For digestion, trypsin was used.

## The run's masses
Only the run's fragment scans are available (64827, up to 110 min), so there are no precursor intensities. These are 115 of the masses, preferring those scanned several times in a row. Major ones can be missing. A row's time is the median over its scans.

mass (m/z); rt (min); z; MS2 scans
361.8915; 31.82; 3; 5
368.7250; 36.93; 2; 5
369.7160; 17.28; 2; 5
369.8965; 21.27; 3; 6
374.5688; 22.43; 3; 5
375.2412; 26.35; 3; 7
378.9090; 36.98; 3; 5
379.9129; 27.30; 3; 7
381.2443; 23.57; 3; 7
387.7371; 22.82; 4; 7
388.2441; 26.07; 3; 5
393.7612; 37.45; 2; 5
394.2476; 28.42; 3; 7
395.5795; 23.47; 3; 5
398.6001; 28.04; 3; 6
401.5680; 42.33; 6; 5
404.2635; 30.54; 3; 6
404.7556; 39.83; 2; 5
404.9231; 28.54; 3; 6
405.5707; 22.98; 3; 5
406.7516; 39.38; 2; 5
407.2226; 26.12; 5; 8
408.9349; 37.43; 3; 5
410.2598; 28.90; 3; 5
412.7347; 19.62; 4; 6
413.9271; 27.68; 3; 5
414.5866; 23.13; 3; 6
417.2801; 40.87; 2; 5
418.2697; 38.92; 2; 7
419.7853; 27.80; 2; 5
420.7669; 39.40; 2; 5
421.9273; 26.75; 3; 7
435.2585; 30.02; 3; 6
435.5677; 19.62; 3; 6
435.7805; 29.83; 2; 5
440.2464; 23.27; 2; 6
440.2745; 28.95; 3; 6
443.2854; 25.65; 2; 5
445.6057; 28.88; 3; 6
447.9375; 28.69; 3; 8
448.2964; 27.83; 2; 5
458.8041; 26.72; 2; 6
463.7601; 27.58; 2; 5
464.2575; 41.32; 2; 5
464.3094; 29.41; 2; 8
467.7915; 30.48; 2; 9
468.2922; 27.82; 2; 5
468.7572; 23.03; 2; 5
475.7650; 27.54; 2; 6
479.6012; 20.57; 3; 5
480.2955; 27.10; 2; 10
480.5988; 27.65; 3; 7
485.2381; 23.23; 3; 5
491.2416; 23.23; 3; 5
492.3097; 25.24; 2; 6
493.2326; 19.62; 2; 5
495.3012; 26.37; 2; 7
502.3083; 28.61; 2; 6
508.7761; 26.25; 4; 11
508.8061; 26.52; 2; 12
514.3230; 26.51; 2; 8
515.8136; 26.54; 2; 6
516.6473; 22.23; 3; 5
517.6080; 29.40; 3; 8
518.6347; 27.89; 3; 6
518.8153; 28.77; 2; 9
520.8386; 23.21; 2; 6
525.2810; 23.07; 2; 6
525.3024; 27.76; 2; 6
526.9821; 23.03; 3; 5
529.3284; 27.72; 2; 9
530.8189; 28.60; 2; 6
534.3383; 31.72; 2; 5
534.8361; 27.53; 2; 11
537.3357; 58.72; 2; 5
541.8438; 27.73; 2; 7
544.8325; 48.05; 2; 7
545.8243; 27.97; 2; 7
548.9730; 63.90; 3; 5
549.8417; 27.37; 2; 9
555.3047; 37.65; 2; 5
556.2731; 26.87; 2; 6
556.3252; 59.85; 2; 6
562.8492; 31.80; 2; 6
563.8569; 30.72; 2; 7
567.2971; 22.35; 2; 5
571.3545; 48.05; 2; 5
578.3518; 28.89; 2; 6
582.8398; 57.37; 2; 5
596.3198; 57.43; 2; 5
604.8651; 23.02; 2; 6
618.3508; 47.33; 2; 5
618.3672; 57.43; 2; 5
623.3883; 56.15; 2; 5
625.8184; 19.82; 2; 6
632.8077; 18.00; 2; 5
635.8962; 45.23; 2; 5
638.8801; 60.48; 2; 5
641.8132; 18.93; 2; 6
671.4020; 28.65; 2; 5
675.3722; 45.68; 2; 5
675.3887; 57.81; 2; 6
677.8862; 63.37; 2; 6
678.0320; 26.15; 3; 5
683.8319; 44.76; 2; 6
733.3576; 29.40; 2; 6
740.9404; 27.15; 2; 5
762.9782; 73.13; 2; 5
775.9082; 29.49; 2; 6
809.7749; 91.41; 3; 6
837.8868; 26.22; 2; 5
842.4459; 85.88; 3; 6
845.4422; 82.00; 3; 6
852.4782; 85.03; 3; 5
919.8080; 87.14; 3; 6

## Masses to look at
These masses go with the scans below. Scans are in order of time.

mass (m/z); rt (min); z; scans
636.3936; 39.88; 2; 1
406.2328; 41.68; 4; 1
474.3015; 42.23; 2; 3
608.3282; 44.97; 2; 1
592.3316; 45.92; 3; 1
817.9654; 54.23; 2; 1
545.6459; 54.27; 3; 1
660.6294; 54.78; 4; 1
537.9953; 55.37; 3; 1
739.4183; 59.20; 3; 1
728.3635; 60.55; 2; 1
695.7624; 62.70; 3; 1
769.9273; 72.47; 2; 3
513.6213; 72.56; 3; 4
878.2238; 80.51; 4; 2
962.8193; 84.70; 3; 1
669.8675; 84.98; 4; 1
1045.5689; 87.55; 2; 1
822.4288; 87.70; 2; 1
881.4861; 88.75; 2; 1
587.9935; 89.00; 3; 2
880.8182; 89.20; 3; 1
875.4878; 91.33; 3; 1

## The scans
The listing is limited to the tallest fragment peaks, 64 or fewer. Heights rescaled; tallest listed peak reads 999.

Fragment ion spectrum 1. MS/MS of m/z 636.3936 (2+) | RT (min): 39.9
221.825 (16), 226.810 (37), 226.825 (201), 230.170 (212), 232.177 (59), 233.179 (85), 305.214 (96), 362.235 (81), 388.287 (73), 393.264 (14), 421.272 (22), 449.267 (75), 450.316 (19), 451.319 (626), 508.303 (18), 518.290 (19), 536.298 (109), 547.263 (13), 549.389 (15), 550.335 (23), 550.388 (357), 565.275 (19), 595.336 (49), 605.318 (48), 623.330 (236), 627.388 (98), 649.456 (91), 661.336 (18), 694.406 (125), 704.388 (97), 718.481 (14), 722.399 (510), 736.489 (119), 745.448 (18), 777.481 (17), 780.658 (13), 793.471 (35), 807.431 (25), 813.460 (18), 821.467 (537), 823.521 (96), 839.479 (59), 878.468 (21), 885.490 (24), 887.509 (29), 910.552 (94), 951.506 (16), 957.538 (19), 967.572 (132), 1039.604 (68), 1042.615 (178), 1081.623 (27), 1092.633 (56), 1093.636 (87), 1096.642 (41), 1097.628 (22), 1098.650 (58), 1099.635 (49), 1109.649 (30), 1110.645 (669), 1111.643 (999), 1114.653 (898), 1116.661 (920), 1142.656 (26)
Proposed sequence: [TMTpro]-GSSSVVK[TMTpro]
Estimated probability: 99%
Fragment ions: tag ion = 305.214 | b1 = 362.235 | a2 = 421.272 | b2 = 449.267 | y1 = 451.319 | a3 = 508.303 | b3-H2O = 518.290 | b3 = 536.298 | y2 = 550.388 | a4 = 595.336 | b4-H2O = 605.318 | b4 = 623.330 | precursor-H2O 2+ = 627.388 | y3 = 649.456 | a5 = 694.406 | b5-H2O = 704.388 | y4-H2O = 718.481 | b5 = 722.399 | y4 = 736.489 | a6 = 793.471 | b6 = 821.467 | y5 = 823.521 | y6 = 910.552

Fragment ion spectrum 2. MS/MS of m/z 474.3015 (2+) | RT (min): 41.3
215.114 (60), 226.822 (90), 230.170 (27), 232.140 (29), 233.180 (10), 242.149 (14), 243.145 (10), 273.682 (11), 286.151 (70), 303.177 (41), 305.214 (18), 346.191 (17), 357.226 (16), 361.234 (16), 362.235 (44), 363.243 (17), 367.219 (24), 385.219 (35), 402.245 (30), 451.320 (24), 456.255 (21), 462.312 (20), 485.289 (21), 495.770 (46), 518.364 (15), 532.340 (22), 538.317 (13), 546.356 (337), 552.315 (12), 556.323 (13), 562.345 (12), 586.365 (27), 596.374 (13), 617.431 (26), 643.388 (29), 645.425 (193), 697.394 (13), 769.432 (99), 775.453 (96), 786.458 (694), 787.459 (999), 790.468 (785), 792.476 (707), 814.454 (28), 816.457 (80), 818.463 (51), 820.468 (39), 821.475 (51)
Proposed sequence: [TMTpro]-GLAVAGR
Estimated probability: 50%
Alternative assignments: other (50%)
Fragment ions: y2-NH3 = 215.114 | y2 = 232.140 | y3-NH3 = 286.151 | y3 = 303.177 | tag ion = 305.214 | b1 = 362.235 | y4-NH3 = 385.219 | y4 = 402.245 | y5-NH3 = 456.255 | a3 = 518.364 | b3 = 546.356 | y6 = 586.365 | a4 = 617.431 | b4 = 645.425

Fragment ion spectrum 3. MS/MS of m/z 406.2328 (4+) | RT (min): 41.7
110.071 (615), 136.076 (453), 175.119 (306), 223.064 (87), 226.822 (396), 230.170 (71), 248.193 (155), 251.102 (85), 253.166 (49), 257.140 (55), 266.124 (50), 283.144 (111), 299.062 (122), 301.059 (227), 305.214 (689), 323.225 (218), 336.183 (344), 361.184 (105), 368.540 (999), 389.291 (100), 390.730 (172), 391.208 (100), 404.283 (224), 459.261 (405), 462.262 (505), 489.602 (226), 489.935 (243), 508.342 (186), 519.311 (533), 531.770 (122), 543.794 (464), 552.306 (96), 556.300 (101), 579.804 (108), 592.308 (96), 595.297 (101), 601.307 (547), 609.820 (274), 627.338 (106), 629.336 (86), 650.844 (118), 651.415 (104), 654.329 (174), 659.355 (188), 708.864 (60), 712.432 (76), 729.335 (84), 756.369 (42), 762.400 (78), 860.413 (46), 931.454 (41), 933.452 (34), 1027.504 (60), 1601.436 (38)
Proposed sequence: [TMTpro]-VDYLRPGRGER
Estimated probability: 98%
Fragment ions: imm(Y) = 136.076 | y1 = 175.119 | tag ion = 305.214 | y6 2+ = 336.183 | y3 = 361.184 | y9 3+ = 368.540 | b1 = 404.283 | y8-NH3 2+ = 462.262 | b2 = 519.311 | y9-NH3 2+ = 543.794 | y9 2+ = 552.306 | y5-H2O = 556.300 | y10-NH3 2+ = 601.307 | y10 2+ = 609.820 | y6-NH3 = 654.329

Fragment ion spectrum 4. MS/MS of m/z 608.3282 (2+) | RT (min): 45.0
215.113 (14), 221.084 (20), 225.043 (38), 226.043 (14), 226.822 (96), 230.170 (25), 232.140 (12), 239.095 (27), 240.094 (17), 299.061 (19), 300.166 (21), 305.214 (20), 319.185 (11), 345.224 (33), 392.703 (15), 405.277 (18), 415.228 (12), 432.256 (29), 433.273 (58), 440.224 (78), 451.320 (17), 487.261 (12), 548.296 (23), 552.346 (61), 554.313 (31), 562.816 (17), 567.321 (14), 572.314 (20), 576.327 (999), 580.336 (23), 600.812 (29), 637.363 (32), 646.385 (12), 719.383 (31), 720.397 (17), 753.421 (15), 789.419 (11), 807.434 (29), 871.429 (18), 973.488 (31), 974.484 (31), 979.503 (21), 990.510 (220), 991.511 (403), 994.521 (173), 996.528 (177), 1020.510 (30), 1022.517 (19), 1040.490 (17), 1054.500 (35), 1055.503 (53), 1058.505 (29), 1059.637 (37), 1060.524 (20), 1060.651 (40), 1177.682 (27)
Proposed sequence: [TMTpro]-QFGM[Oxidation]SIGR
Estimated probability: 90%
Fragment ions: y2-NH3 = 215.113 | y2 = 232.140 | tag ion = 305.214 | y3 = 345.224 | a1 = 405.277 | y4-NH3 = 415.228 | y4 = 432.256 | b1 = 433.273 | a2 = 552.346 | y6-CH4SO = 572.314 | precursor-CH4SO 2+ = 576.327 | b2 = 580.336 | b3 = 637.363 | y7-CH4SO = 719.383 | b4-CH4SO = 720.397 | b5-CH4SO = 807.434 | b5 = 871.429

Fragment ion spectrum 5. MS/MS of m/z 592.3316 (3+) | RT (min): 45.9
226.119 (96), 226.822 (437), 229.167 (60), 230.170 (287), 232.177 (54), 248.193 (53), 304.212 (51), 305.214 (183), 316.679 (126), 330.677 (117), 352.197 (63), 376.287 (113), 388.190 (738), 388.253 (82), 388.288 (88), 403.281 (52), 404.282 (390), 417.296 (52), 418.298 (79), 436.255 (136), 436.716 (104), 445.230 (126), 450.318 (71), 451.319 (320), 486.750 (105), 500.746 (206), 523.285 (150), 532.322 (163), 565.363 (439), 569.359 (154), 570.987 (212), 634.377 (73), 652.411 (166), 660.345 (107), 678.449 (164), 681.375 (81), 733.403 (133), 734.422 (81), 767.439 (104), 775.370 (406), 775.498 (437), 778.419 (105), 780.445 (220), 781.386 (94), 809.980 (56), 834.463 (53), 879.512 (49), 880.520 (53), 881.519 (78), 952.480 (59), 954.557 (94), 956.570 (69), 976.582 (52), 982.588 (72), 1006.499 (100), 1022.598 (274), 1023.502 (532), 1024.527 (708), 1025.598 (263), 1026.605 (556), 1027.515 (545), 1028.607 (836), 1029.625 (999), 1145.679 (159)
Proposed sequence: [TMTpro]-MSHDPQPLGGK[TMTpro]
Estimated probability: 99%
Fragment ions: tag ion = 305.214 | b3 2+ = 330.677 | b4 2+ = 388.190 | y5 2+ = 388.253 | b1 = 436.255 | b5 2+ = 436.716 | y1 = 451.319 | b6 2+ = 500.746 | b2 = 523.285 | y3 = 565.363 | b3 = 660.345 | y4 = 678.449 | b4 = 775.370 | y5 = 775.498

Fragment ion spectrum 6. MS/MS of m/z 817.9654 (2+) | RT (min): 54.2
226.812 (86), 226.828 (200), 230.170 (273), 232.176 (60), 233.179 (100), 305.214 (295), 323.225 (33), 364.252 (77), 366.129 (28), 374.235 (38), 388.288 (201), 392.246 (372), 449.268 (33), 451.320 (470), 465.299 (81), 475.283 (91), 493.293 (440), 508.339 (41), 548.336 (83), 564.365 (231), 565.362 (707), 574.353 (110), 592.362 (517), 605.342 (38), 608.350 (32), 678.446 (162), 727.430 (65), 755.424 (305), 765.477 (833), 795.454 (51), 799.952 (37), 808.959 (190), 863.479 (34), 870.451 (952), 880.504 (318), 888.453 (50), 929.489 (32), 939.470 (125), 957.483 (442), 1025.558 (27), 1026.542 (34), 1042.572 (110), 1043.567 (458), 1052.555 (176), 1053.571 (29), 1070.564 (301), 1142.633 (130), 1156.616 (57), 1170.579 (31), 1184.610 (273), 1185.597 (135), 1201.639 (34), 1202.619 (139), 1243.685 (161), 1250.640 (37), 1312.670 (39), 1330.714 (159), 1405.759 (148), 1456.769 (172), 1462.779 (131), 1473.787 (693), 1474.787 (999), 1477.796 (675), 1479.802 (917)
Proposed sequence: [TMTpro]-STVYDSINK[TMTpro]
Estimated probability: 99%
Fragment ions: tag ion = 305.214 | a1 = 364.252 | int YDS = 366.129 | y4-H2O 2+ = 374.235 | b1 = 392.246 | y1 = 451.320 | a2 = 465.299 | b2-H2O = 475.283 | b2 = 493.293 | y2-NH3 = 548.336 | a3 = 564.365 | y2 = 565.362 | b3-H2O = 574.353 | b3 = 592.362 | y3 = 678.446 | a4 = 727.430 | b4 = 755.424 | y4 = 765.477 | precursor-H2O 2+ = 808.959 | y5-NH3 = 863.479 | b5 = 870.451 | y5 = 880.504 | a6 = 929.489 | b6-H2O = 939.470 | b6 = 957.483 | y6-H2O = 1025.558 | y6-NH3 = 1026.542 | a7 = 1042.572 | y6 = 1043.567 | b7-H2O = 1052.555 | b7 = 1070.564 | y7 = 1142.633 | a8 = 1156.616 | b8 = 1184.610 | y8 = 1243.685

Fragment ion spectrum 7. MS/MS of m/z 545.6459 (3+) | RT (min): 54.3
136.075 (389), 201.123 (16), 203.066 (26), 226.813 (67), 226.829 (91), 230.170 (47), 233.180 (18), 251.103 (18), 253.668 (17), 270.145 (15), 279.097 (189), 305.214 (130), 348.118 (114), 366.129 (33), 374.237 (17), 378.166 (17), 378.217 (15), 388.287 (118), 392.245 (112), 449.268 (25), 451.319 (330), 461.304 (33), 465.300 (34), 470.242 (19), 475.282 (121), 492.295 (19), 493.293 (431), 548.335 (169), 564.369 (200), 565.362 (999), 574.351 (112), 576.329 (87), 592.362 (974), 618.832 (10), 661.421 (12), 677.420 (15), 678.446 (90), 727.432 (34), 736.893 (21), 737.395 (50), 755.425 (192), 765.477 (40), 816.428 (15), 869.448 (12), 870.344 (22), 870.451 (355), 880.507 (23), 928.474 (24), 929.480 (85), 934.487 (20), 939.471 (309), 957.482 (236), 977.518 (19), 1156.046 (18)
Same neutral mass as scan 6, in a different charge state and at about the same time. The peaks in common include scan 6's b4, b5, b6, y1, y2, y3, y4 and y5.
Proposed sequence: [TMTpro]-STVYDSINK[TMTpro]
Estimated probability: 99%
Fragment ions: imm(Y) = 136.075 | int TV = 201.123 | int DS = 203.066 | int YD-CO = 251.103 | int YD = 279.097 | tag ion = 305.214 | int YDS-H2O = 348.118 | int YDS = 366.129 | y4-H2O 2+ = 374.237 | int VYD = 378.166 | b1 = 392.245 | y1 = 451.319 | a2 = 465.300 | b2-H2O = 475.282 | b2 = 493.293 | y2-NH3 = 548.335 | a3 = 564.369 | y2 = 565.362 | b3-H2O = 574.351 | b3 = 592.362 | y3-NH3 = 661.421 | y3 = 678.446 | a4 = 727.432 | b4 = 755.425 | y4 = 765.477 | b5 = 870.451 | y5 = 880.507 | b6-H2O = 939.471 | b6 = 957.482

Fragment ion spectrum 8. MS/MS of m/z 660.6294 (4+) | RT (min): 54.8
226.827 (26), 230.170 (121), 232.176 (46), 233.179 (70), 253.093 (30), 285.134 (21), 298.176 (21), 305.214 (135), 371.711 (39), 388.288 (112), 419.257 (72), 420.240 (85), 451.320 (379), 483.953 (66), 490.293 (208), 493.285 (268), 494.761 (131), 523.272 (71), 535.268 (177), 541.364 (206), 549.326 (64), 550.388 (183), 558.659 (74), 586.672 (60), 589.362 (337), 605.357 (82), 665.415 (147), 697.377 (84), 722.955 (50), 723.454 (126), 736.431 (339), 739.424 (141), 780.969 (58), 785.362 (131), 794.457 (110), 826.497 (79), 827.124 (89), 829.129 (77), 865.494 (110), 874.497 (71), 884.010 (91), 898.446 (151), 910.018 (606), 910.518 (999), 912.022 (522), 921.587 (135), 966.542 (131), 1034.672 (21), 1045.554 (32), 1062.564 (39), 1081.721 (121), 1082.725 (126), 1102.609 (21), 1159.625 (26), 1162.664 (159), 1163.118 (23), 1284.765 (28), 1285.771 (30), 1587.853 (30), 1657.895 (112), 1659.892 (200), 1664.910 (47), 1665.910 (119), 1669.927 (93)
Proposed sequence: [TMTpro]-NAVFHDGK[TMTpro]PVTAEDVK[TMTpro]
Estimated probability: 99%
Fragment ions: int PVT = 298.176 | tag ion = 305.214 | b1 = 419.257 | y1 = 451.320 | b2 = 490.293 | b8 3+ = 493.285 | b6 2+ = 494.761 | b7 2+ = 523.272 | y2 = 550.388 | b10 3+ = 558.659 | b3 = 589.362 | int DGK[TMTpro] = 605.357 | y3 = 665.415 | b14 3+ = 697.377 | b4 = 736.431 | b8 2+ = 739.424 | y4 = 794.457 | y10 2+ = 826.497 | y5 = 865.494 | y11 2+ = 884.010 | y6 = 966.542 | y15-NH3 2+ = 1102.609 | y8 = 1162.664

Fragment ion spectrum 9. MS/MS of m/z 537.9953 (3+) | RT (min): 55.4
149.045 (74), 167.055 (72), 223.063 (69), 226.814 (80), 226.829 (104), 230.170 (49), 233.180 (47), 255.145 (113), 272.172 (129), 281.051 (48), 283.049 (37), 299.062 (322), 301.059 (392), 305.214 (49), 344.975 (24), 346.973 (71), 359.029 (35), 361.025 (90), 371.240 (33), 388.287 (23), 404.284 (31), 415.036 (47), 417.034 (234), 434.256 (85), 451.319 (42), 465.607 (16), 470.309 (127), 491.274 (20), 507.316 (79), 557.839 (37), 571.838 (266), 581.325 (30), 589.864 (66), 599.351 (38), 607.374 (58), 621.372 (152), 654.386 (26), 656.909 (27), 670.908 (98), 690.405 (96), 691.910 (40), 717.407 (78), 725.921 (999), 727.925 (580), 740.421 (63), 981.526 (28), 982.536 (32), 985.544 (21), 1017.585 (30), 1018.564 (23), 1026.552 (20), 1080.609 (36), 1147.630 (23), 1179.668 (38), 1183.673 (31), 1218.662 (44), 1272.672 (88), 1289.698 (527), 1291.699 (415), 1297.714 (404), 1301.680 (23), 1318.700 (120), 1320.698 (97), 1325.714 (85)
Proposed sequence: [TMTpro]-EFK[TMTpro]EVVPR
Estimated probability: 99%
Fragment ions: y2-NH3 = 255.145 | y2 = 272.172 | tag ion = 305.214 | y3 = 371.240 | b1 = 434.256 | y4 = 470.309 | b3 2+ = 507.316 | b4 2+ = 571.838 | b2 = 581.325 | y7 2+ = 589.864 | y5 = 599.351 | b5 2+ = 621.372 | b6 2+ = 670.908

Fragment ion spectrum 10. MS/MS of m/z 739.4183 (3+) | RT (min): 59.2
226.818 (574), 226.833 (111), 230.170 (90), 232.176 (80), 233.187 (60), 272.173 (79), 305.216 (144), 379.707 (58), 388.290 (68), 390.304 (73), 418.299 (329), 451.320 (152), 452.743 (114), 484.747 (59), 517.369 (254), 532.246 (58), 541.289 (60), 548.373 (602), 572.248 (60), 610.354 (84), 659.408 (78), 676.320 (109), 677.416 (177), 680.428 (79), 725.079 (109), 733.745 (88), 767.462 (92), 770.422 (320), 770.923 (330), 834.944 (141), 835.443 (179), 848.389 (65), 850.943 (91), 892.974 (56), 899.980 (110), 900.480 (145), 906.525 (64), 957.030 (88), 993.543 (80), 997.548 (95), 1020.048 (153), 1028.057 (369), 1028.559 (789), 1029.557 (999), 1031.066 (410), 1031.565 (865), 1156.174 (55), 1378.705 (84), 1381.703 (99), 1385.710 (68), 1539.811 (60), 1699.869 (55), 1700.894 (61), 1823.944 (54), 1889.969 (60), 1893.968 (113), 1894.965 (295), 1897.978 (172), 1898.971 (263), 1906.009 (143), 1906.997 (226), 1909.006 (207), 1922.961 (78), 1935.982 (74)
Proposed sequence: [TMTpro]-LVYSTETGRIDEPK[TMTpro]
Estimated probability: 99%
Fragment ions: tag ion = 305.216 | a1 = 390.304 | b1 = 418.299 | y1 = 451.320 | b2 = 517.369 | y2 = 548.373 | y8 2+ = 610.354 | y3-H2O = 659.408 | y3 = 677.416 | b3 = 680.428 | precursor-NH3 3+ = 733.745 | b4 = 767.462 | b11 2+ = 770.422 | b11 2+ isotope = 770.923 | b12 2+ = 834.944 | b12 2+ isotope = 835.443 | y13 2+ = 899.980 | y13 2+ isotope = 900.480 | b6 = 997.548 | y12 = 1699.869

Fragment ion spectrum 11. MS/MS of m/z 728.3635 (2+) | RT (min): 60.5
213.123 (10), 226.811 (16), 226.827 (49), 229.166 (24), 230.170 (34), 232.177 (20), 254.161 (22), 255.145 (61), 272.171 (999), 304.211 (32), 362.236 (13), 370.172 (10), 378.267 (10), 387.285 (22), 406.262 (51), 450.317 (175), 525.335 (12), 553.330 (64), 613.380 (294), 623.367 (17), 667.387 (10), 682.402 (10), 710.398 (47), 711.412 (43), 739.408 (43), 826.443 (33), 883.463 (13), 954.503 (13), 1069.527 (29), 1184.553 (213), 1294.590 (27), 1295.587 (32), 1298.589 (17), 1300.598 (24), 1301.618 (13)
Proposed sequence: [TMTpro]-TFWSGADDPR
Estimated probability: 99%
Fragment ions: y2-H2O = 254.161 | y2-NH3 = 255.145 | y2 = 272.171 | y3-NH3 = 370.172 | a1 = 378.267 | b1 = 406.262 | a2 = 525.335 | b2 = 553.330 | a3 = 711.412 | b3 = 739.408 | b4 = 826.443 | b5 = 883.463 | b6 = 954.503 | b7 = 1069.527 | b8 = 1184.553

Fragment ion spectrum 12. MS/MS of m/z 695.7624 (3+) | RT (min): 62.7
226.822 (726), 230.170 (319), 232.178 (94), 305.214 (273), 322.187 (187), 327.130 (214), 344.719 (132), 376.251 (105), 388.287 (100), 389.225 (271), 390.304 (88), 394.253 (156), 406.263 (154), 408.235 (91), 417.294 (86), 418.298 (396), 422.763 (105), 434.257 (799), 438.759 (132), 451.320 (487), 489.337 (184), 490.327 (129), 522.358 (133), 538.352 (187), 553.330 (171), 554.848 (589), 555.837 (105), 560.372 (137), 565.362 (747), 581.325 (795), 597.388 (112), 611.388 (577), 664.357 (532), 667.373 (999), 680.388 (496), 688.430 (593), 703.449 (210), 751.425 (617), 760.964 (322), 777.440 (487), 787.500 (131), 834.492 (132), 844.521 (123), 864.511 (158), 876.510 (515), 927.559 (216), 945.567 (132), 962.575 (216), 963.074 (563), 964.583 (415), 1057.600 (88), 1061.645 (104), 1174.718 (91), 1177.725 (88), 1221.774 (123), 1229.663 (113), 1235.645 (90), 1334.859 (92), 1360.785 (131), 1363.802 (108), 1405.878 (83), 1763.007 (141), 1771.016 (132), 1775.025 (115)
Proposed sequence: [TMTpro]-IK[TMTpro]EELIAN[Deamidated]NK[TMTpro]
Estimated probability: 99%
Fragment ions: tag ion = 305.214 | a1 = 390.304 | b2-NH3 2+ = 417.294 | b1 = 418.298 | y1 = 451.320 | b3 2+ = 490.327 | b4 2+ = 554.848 | y2 = 565.362 | b5 2+ = 611.388 | y3 = 680.388 | b7 2+ = 703.449 | y4 = 751.425 | b8 2+ = 760.964 | y9 2+ = 834.492 | y5 = 864.511 | b5 = 1221.774 | b6 = 1334.859 | b7 = 1405.878

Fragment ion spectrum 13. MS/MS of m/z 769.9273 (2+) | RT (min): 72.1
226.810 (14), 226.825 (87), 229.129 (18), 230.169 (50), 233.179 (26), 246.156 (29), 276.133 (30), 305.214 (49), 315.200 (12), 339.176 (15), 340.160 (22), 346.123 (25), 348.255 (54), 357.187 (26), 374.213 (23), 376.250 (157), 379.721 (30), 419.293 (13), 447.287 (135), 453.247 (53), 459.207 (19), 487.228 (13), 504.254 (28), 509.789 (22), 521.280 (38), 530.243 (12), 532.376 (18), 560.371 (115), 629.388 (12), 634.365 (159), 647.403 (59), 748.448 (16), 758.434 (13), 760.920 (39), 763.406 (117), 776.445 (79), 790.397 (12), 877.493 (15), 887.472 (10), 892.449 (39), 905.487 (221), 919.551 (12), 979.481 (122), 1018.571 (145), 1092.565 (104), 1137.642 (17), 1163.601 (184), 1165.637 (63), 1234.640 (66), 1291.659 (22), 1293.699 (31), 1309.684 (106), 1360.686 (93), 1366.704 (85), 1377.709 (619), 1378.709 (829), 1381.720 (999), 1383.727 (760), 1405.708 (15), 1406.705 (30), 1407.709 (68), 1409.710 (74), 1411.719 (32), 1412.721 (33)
Proposed sequence: [TMTpro]-AALSEELFQAR
Estimated probability: 99%
Fragment ions: y2-NH3 = 229.129 | y2 = 246.156 | tag ion = 305.214 | int SEE = 346.123 | a1 = 348.255 | y3-NH3 = 357.187 | y3 = 374.213 | b1 = 376.250 | a2 = 419.293 | b2 = 447.287 | int LSEE = 459.207 | y4-NH3 = 504.254 | y4 = 521.280 | a3 = 532.376 | b3 = 560.371 | b4-H2O = 629.388 | y5 = 634.365 | b4 = 647.403 | a5 = 748.448 | b5-H2O = 758.434 | precursor-H2O 2+ = 760.920 | y6 = 763.406 | b5 = 776.445 | a6 = 877.493 | b6-H2O = 887.472 | y7 = 892.449 | b6 = 905.487 | y8 = 979.481 | b7 = 1018.571 | y9 = 1092.565 | a8 = 1137.642 | y10 = 1163.601 | b8 = 1165.637 | b9 = 1293.699

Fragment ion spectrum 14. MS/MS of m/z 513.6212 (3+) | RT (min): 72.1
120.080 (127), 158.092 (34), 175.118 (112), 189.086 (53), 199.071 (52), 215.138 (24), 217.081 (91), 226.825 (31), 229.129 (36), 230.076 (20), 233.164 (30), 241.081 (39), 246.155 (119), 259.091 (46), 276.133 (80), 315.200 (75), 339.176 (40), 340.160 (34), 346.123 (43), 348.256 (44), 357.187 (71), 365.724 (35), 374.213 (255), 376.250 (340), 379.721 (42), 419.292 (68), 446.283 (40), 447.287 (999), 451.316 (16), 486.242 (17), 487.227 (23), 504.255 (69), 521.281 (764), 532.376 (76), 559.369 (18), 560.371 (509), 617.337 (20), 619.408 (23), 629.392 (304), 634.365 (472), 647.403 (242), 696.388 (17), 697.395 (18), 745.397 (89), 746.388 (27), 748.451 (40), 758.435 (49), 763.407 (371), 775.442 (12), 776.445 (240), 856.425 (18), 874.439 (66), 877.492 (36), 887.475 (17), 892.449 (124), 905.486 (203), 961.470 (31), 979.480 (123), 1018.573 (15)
Same neutral mass as scan 13, in a different charge state and at about the same time. Shared peaks include that scan's b7, y2, y3, y4, y5, y6, y7 and y8.
Proposed sequence: [TMTpro]-AALSEELFQAR
Estimated probability: 99%
Fragment ions: imm(F) = 120.080 | y1-NH3 = 158.092 | y1 = 175.118 | int SE-CO = 189.086 | int SE-H2O = 199.071 | int SE = 217.081 | y2-NH3 = 229.129 | int EE-H2O = 241.081 | y2 = 246.155 | int EE = 259.091 | int FQ = 276.133 | int SEE = 346.123 | a1 = 348.256 | y3-NH3 = 357.187 | y3 = 374.213 | b1 = 376.250 | a2 = 419.292 | b2 = 447.287 | y4-NH3 = 504.255 | y4 = 521.281 | a3 = 532.376 | b3 = 560.371 | y5-NH3 = 617.337 | a4 = 619.408 | b4-H2O = 629.392 | y5 = 634.365 | b4 = 647.403 | y6-H2O = 745.397 | a5 = 748.451 | b5-H2O = 758.435 | y6 = 763.407 | b5 = 776.445 | y7-H2O = 874.439 | a6 = 877.492 | b6-H2O = 887.475 | y7 = 892.449 | b6 = 905.486 | y8-H2O = 961.470 | y8 = 979.480 | b7 = 1018.573

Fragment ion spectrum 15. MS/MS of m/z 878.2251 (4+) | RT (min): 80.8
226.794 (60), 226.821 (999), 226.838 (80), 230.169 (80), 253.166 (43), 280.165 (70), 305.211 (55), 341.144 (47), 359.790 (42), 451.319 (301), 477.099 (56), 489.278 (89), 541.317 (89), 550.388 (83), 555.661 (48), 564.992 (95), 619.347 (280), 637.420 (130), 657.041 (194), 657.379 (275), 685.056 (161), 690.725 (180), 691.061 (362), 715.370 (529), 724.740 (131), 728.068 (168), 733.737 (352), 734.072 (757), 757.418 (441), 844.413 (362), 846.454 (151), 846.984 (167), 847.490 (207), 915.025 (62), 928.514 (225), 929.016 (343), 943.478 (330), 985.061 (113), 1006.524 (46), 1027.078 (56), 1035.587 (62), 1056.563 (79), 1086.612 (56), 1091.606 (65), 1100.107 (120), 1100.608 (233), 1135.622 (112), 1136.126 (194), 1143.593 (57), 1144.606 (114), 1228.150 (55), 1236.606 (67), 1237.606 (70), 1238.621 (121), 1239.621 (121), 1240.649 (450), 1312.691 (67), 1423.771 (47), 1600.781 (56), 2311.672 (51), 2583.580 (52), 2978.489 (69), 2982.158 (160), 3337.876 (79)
Proposed sequence: [TMTpro]-RAWDK[TMTpro]NELAYITEAPSLVEPENVTR
Estimated probability: 99%
Fragment ions: tag ion = 305.211 | int PEN = 341.144 | y4 = 489.278 | b8 3+ = 541.317 | b9 3+ = 564.992 | b10 3+ = 619.347 | b11 3+ = 657.041 | b11 3+ isotope = 657.379 | b12 3+ = 690.725 | b12 3+ isotope = 691.061 | y6 = 715.370 | b13 3+ = 733.737 | b13 3+ isotope = 734.072 | b14 3+ = 757.418 | y7 = 844.413 | b9 2+ = 846.984 | b9 2+ isotope = 847.490 | b10 2+ = 928.514 | b10 2+ isotope = 929.016 | y8 = 943.478 | b11 2+ = 985.061 | b12-NH3 2+ = 1027.078 | b12 2+ = 1035.587 | y9 = 1056.563 | b13 2+ = 1100.107 | b13 2+ isotope = 1100.608 | b14 2+ = 1135.622 | b14 2+ isotope = 1136.126 | y10 = 1143.593 | y11 = 1240.649

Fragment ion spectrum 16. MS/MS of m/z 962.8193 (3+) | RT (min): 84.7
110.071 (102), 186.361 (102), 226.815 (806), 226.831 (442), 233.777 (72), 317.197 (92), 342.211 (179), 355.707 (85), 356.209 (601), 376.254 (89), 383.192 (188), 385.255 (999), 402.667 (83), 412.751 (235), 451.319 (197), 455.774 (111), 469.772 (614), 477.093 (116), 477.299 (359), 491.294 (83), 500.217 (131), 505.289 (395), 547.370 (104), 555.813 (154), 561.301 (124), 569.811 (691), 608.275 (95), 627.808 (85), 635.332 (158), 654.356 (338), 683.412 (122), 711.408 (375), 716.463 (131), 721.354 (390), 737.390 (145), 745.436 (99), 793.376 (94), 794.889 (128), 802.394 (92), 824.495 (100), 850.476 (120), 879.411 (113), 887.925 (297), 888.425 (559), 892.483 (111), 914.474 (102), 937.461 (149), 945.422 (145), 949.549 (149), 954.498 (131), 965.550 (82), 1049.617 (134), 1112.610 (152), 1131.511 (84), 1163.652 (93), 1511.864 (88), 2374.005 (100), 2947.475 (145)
Proposed sequence: [TMTpro]-ATPHINAEMGDFADVVLM[Oxidation]PGDPLR
Estimated probability: 99%
Fragment ions: imm(H) = 110.071 | b4 2+ = 356.209 | b1 = 376.254 | int GDPL = 383.192 | y3 = 385.255 | b5 2+ = 412.751 | b6 2+ = 469.772 | b2 = 477.299 | b7 2+ = 505.289 | b8-NH3 2+ = 561.301 | b8 2+ = 569.811 | b9 2+ = 635.332 | y6 = 654.356 | a4 = 683.412 | b4 = 711.408 | b11 2+ = 721.354 | y7-CH4SO = 737.390 | b12 2+ = 794.889 | b5 = 824.495 | y8-CH4SO = 850.476 | b14-NH3 2+ = 879.411 | b14 2+ = 887.925 | b14 2+ isotope = 888.425 | y8 = 914.474 | b15 2+ = 937.461 | y9-CH4SO = 949.549 | y10 = 1112.610

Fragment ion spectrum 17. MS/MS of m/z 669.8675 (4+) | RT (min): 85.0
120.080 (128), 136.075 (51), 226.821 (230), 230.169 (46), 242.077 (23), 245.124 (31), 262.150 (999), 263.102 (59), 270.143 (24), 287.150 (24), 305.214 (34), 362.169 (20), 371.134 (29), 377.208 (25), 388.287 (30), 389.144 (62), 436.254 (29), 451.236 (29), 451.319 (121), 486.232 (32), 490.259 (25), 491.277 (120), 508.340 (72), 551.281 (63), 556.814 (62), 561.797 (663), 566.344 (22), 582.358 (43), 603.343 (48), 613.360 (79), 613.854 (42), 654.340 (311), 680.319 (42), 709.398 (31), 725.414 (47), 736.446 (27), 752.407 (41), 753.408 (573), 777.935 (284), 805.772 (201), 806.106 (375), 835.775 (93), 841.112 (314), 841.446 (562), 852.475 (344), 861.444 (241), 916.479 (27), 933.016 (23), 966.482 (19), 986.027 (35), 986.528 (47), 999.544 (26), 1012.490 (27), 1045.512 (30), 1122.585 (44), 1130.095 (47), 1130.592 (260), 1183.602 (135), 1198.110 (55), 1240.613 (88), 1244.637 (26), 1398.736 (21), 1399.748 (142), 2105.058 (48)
Proposed sequence: [TMTpro]-MDQ[Deamidated]K[TMTpro]LLTDFRSELLDSR
Estimated probability: 99%
Fragment ions: imm(F) = 120.080 | y2-NH3 = 245.124 | y2 = 262.150 | tag ion = 305.214 | b1 = 436.254 | y4 = 490.259 | b2 = 551.281 | b4 2+ = 556.814 | y9 2+ = 561.797 | y5 = 603.343 | b5 2+ = 613.360 | b3 = 680.319 | y15 3+ = 709.398 | b8 2+ = 777.935 | b15 3+ = 805.772 | b15 3+ isotope = 806.106 | y9 = 1122.585

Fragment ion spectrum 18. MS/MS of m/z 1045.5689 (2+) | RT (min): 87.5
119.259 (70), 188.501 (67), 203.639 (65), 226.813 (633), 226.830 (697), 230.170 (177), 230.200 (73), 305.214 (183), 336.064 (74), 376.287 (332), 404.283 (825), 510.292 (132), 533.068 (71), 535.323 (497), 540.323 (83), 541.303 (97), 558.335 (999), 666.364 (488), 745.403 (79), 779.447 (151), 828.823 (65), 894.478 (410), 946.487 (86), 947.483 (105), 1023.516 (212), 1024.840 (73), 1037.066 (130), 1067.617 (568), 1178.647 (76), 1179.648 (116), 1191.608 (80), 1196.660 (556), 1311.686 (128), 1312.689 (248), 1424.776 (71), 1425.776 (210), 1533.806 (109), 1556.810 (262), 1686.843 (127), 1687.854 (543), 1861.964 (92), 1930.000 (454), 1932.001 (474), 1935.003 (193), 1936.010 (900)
Proposed sequence: [TMTpro]-VMMIDEPAILDQAIAR
Estimated probability: 99%
Fragment ions: tag ion = 305.214 | a1 = 376.287 | b1 = 404.283 | int PAILD = 510.292 | b2 = 535.323 | y5-NH3 = 541.303 | y5 = 558.335 | b3 = 666.364 | b4 = 779.447 | b5 = 894.478 | b6 = 1023.516 | precursor-NH3 2+ = 1037.066 | y10 = 1067.617 | y11-H2O = 1178.647 | y11-NH3 = 1179.648 | b8 = 1191.608 | y11 = 1196.660 | y12 = 1311.686 | y13 = 1424.776 | y15 = 1686.843

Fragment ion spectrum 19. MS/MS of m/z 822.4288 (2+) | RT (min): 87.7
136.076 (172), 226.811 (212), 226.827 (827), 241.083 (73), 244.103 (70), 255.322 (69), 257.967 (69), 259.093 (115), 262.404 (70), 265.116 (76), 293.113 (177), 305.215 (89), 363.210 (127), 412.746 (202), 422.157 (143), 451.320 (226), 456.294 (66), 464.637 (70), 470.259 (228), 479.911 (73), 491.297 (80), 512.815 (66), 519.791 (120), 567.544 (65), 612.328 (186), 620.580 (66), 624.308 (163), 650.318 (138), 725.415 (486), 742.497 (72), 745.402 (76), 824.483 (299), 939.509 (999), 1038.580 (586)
Proposed sequence: unassigned

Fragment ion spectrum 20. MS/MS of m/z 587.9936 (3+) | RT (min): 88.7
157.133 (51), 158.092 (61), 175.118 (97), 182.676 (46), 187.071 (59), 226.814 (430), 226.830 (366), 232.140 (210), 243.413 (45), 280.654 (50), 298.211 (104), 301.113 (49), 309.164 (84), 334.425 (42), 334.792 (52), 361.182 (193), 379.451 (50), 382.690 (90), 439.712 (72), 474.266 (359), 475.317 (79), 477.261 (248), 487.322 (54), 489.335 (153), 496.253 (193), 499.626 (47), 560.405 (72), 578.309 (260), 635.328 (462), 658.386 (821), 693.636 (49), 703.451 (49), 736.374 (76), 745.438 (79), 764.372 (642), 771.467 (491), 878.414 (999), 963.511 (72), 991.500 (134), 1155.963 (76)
Proposed sequence: [TMTpro]-GN[Deamidated]TGENLLALLEGR
Estimated probability: 98%
Fragment ions: y1-NH3 = 158.092 | y1 = 175.118 | int GE = 187.071 | y2 = 232.140 | int LLA = 298.211 | int GEN = 301.113 | y3 = 361.182 | y4 = 474.266 | b2 = 477.261 | b3 = 578.309 | b4 = 635.328 | y6 = 658.386 | a5 = 736.374 | b5 = 764.372 | y7 = 771.467 | b6 = 878.414 | b7 = 991.500

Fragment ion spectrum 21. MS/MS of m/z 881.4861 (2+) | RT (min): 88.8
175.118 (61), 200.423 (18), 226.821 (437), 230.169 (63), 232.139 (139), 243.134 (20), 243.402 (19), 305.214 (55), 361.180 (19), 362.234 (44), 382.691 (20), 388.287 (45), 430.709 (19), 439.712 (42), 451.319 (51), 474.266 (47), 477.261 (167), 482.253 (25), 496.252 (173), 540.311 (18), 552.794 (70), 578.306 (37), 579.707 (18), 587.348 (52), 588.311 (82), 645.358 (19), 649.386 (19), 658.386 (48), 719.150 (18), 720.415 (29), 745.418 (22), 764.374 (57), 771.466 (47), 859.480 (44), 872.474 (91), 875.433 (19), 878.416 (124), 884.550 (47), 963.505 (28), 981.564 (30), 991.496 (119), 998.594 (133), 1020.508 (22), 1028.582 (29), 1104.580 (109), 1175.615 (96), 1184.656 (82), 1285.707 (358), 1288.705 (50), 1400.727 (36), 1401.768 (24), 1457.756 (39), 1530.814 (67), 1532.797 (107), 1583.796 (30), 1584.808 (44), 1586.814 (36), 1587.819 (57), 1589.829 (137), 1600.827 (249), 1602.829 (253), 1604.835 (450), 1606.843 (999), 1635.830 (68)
The same neutral mass as scan 20, in a different charge state and at about the same time. The peaks in common include scan 20's b6, b7, y1, y2, y3, y4, y6 and y7.
Proposed sequence: [TMTpro]-GN[Deamidated]TGENLLALLEGR
Estimated probability: 99%
Fragment ions: y1 = 175.118 | y2 = 232.139 | tag ion = 305.214 | y3 = 361.180 | b1 = 362.234 | y4 = 474.266 | b2 = 477.261 | b3 = 578.306 | y5 = 587.348 | y6 = 658.386 | b5 = 764.374 | y7 = 771.466 | precursor-H2O 2+ = 872.474 | b6 = 878.416 | y8 = 884.550 | a7 = 963.505 | y9-NH3 = 981.564 | b7 = 991.496 | y9 = 998.594 | b8 = 1104.580 | b9 = 1175.615 | y11 = 1184.656 | y12 = 1285.707 | b10 = 1288.705 | y13 = 1400.727 | b11 = 1401.768 | b12 = 1530.814

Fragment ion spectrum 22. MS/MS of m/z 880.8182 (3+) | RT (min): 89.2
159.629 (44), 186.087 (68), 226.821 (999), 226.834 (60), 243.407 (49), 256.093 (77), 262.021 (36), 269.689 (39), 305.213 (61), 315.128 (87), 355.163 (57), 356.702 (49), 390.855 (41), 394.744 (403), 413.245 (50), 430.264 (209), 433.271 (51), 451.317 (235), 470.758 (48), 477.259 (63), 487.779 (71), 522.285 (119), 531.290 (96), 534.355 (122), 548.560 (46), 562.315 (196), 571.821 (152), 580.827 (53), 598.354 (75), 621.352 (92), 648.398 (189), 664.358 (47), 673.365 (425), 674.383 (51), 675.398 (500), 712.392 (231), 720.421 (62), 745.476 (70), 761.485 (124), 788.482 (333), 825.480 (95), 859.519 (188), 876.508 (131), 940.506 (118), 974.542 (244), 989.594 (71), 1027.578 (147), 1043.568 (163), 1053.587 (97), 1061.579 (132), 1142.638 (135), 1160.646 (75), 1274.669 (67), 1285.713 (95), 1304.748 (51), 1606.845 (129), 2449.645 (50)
Proposed sequence: [TMTpro]-GAELLADSVNAELLDLNM[Oxidation]K[TMTpro]
Estimated probability: 99%
Fragment ions: tag ion = 305.213 | int NAE = 315.128 | y3 2+ = 356.702 | y4 2+ = 413.245 | b2 = 433.271 | y1 = 451.317 | y5 2+ = 470.758 | y2-CH4SO = 534.355 | b3 = 562.315 | y2 = 598.354 | y3-CH4SO = 648.398 | b4 = 675.398 | y3 = 712.392 | y4-CH4SO = 761.485 | b5 = 788.482 | y4 = 825.480 | b6 = 859.519 | y5-CH4SO = 876.508 | y5 = 940.506 | b7 = 974.542 | y6-CH4SO = 989.594 | b8-H2O = 1043.568 | y6 = 1053.587 | b8 = 1061.579 | b9-H2O = 1142.638 | b9 = 1160.646

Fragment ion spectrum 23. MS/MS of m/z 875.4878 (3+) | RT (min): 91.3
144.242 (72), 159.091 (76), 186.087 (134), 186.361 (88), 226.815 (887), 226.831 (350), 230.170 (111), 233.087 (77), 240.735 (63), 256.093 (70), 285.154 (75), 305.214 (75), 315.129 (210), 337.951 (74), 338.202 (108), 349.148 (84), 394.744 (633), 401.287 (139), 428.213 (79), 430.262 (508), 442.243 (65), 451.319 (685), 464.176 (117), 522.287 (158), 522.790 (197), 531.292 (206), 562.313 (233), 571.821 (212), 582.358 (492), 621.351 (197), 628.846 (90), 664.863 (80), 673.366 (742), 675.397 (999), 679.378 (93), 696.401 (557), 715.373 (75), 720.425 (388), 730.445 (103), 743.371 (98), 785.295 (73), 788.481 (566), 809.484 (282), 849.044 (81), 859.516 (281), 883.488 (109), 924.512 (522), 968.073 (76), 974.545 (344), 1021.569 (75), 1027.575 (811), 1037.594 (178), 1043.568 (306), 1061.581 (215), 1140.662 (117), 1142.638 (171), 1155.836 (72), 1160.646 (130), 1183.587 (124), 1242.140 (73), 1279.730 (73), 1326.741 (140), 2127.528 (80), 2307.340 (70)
Compared with scan 22, this peptide measures about 15.99 Da lighter. The peaks in common include scan 22's b3, b4, b5, b6, b7, b8, b9 and y1. Shifted by that mass: that scan's y2 to 582.358, y3 to 696.401, y4 to 809.484, y5 to 924.512, y6 to 1037.594.
Proposed sequence: [TMTpro]-GAELLADSVNAELLDLNMK[TMTpro]
Estimated probability: 99%
Fragment ions: int NA = 186.087 | int VNA = 285.154 | tag ion = 305.214 | int NAE = 315.129 | int NAEL = 428.213 | y1 = 451.319 | b3 = 562.313 | y2 = 582.358 | b4 = 675.397 | y3-NH3 = 679.378 | y3 = 696.401 | b5 = 788.481 | y4 = 809.484 | b6 = 859.516 | y5 = 924.512 | b7 = 974.545 | y6 = 1037.594 | b8-H2O = 1043.568 | b8 = 1061.581 | b9-H2O = 1142.638 | b9 = 1160.646 | y8 = 1279.730

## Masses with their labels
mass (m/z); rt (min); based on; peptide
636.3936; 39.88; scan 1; [TMTpro]-GSSSVVK[TMTpro]
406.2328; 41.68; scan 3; [TMTpro]-VDYLRPGRGER
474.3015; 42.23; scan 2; [TMTpro]-GLAVAGR (only a guess)
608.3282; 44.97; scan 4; [TMTpro]-QFGM[Oxidation]SIGR
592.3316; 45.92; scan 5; [TMTpro]-MSHDPQPLGGK[TMTpro]
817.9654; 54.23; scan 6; [TMTpro]-STVYDSINK[TMTpro]
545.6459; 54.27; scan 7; [TMTpro]-STVYDSINK[TMTpro]
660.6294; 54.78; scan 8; [TMTpro]-NAVFHDGK[TMTpro]PVTAEDVK[TMTpro]
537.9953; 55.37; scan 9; [TMTpro]-EFK[TMTpro]EVVPR
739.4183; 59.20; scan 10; [TMTpro]-LVYSTETGRIDEPK[TMTpro]
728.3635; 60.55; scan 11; [TMTpro]-TFWSGADDPR
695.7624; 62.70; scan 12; [TMTpro]-IK[TMTpro]EELIAN[Deamidated]NK[TMTpro]
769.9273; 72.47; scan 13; [TMTpro]-AALSEELFQAR
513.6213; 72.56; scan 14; [TMTpro]-AALSEELFQAR
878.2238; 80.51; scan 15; [TMTpro]-RAWDK[TMTpro]NELAYITEAPSLVEPENVTR
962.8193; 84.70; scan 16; [TMTpro]-ATPHINAEMGDFADVVLM[Oxidation]PGDPLR
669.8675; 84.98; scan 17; [TMTpro]-MDQ[Deamidated]K[TMTpro]LLTDFRSELLDSR
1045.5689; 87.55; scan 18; [TMTpro]-VMMIDEPAILDQAIAR
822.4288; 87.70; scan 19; unlabelled
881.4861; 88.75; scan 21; [TMTpro]-GN[Deamidated]TGENLLALLEGR
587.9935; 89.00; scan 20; [TMTpro]-GN[Deamidated]TGENLLALLEGR
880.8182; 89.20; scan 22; [TMTpro]-GAELLADSVNAELLDLNM[Oxidation]K[TMTpro]
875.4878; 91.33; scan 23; [TMTpro]-GAELLADSVNAELLDLNMK[TMTpro]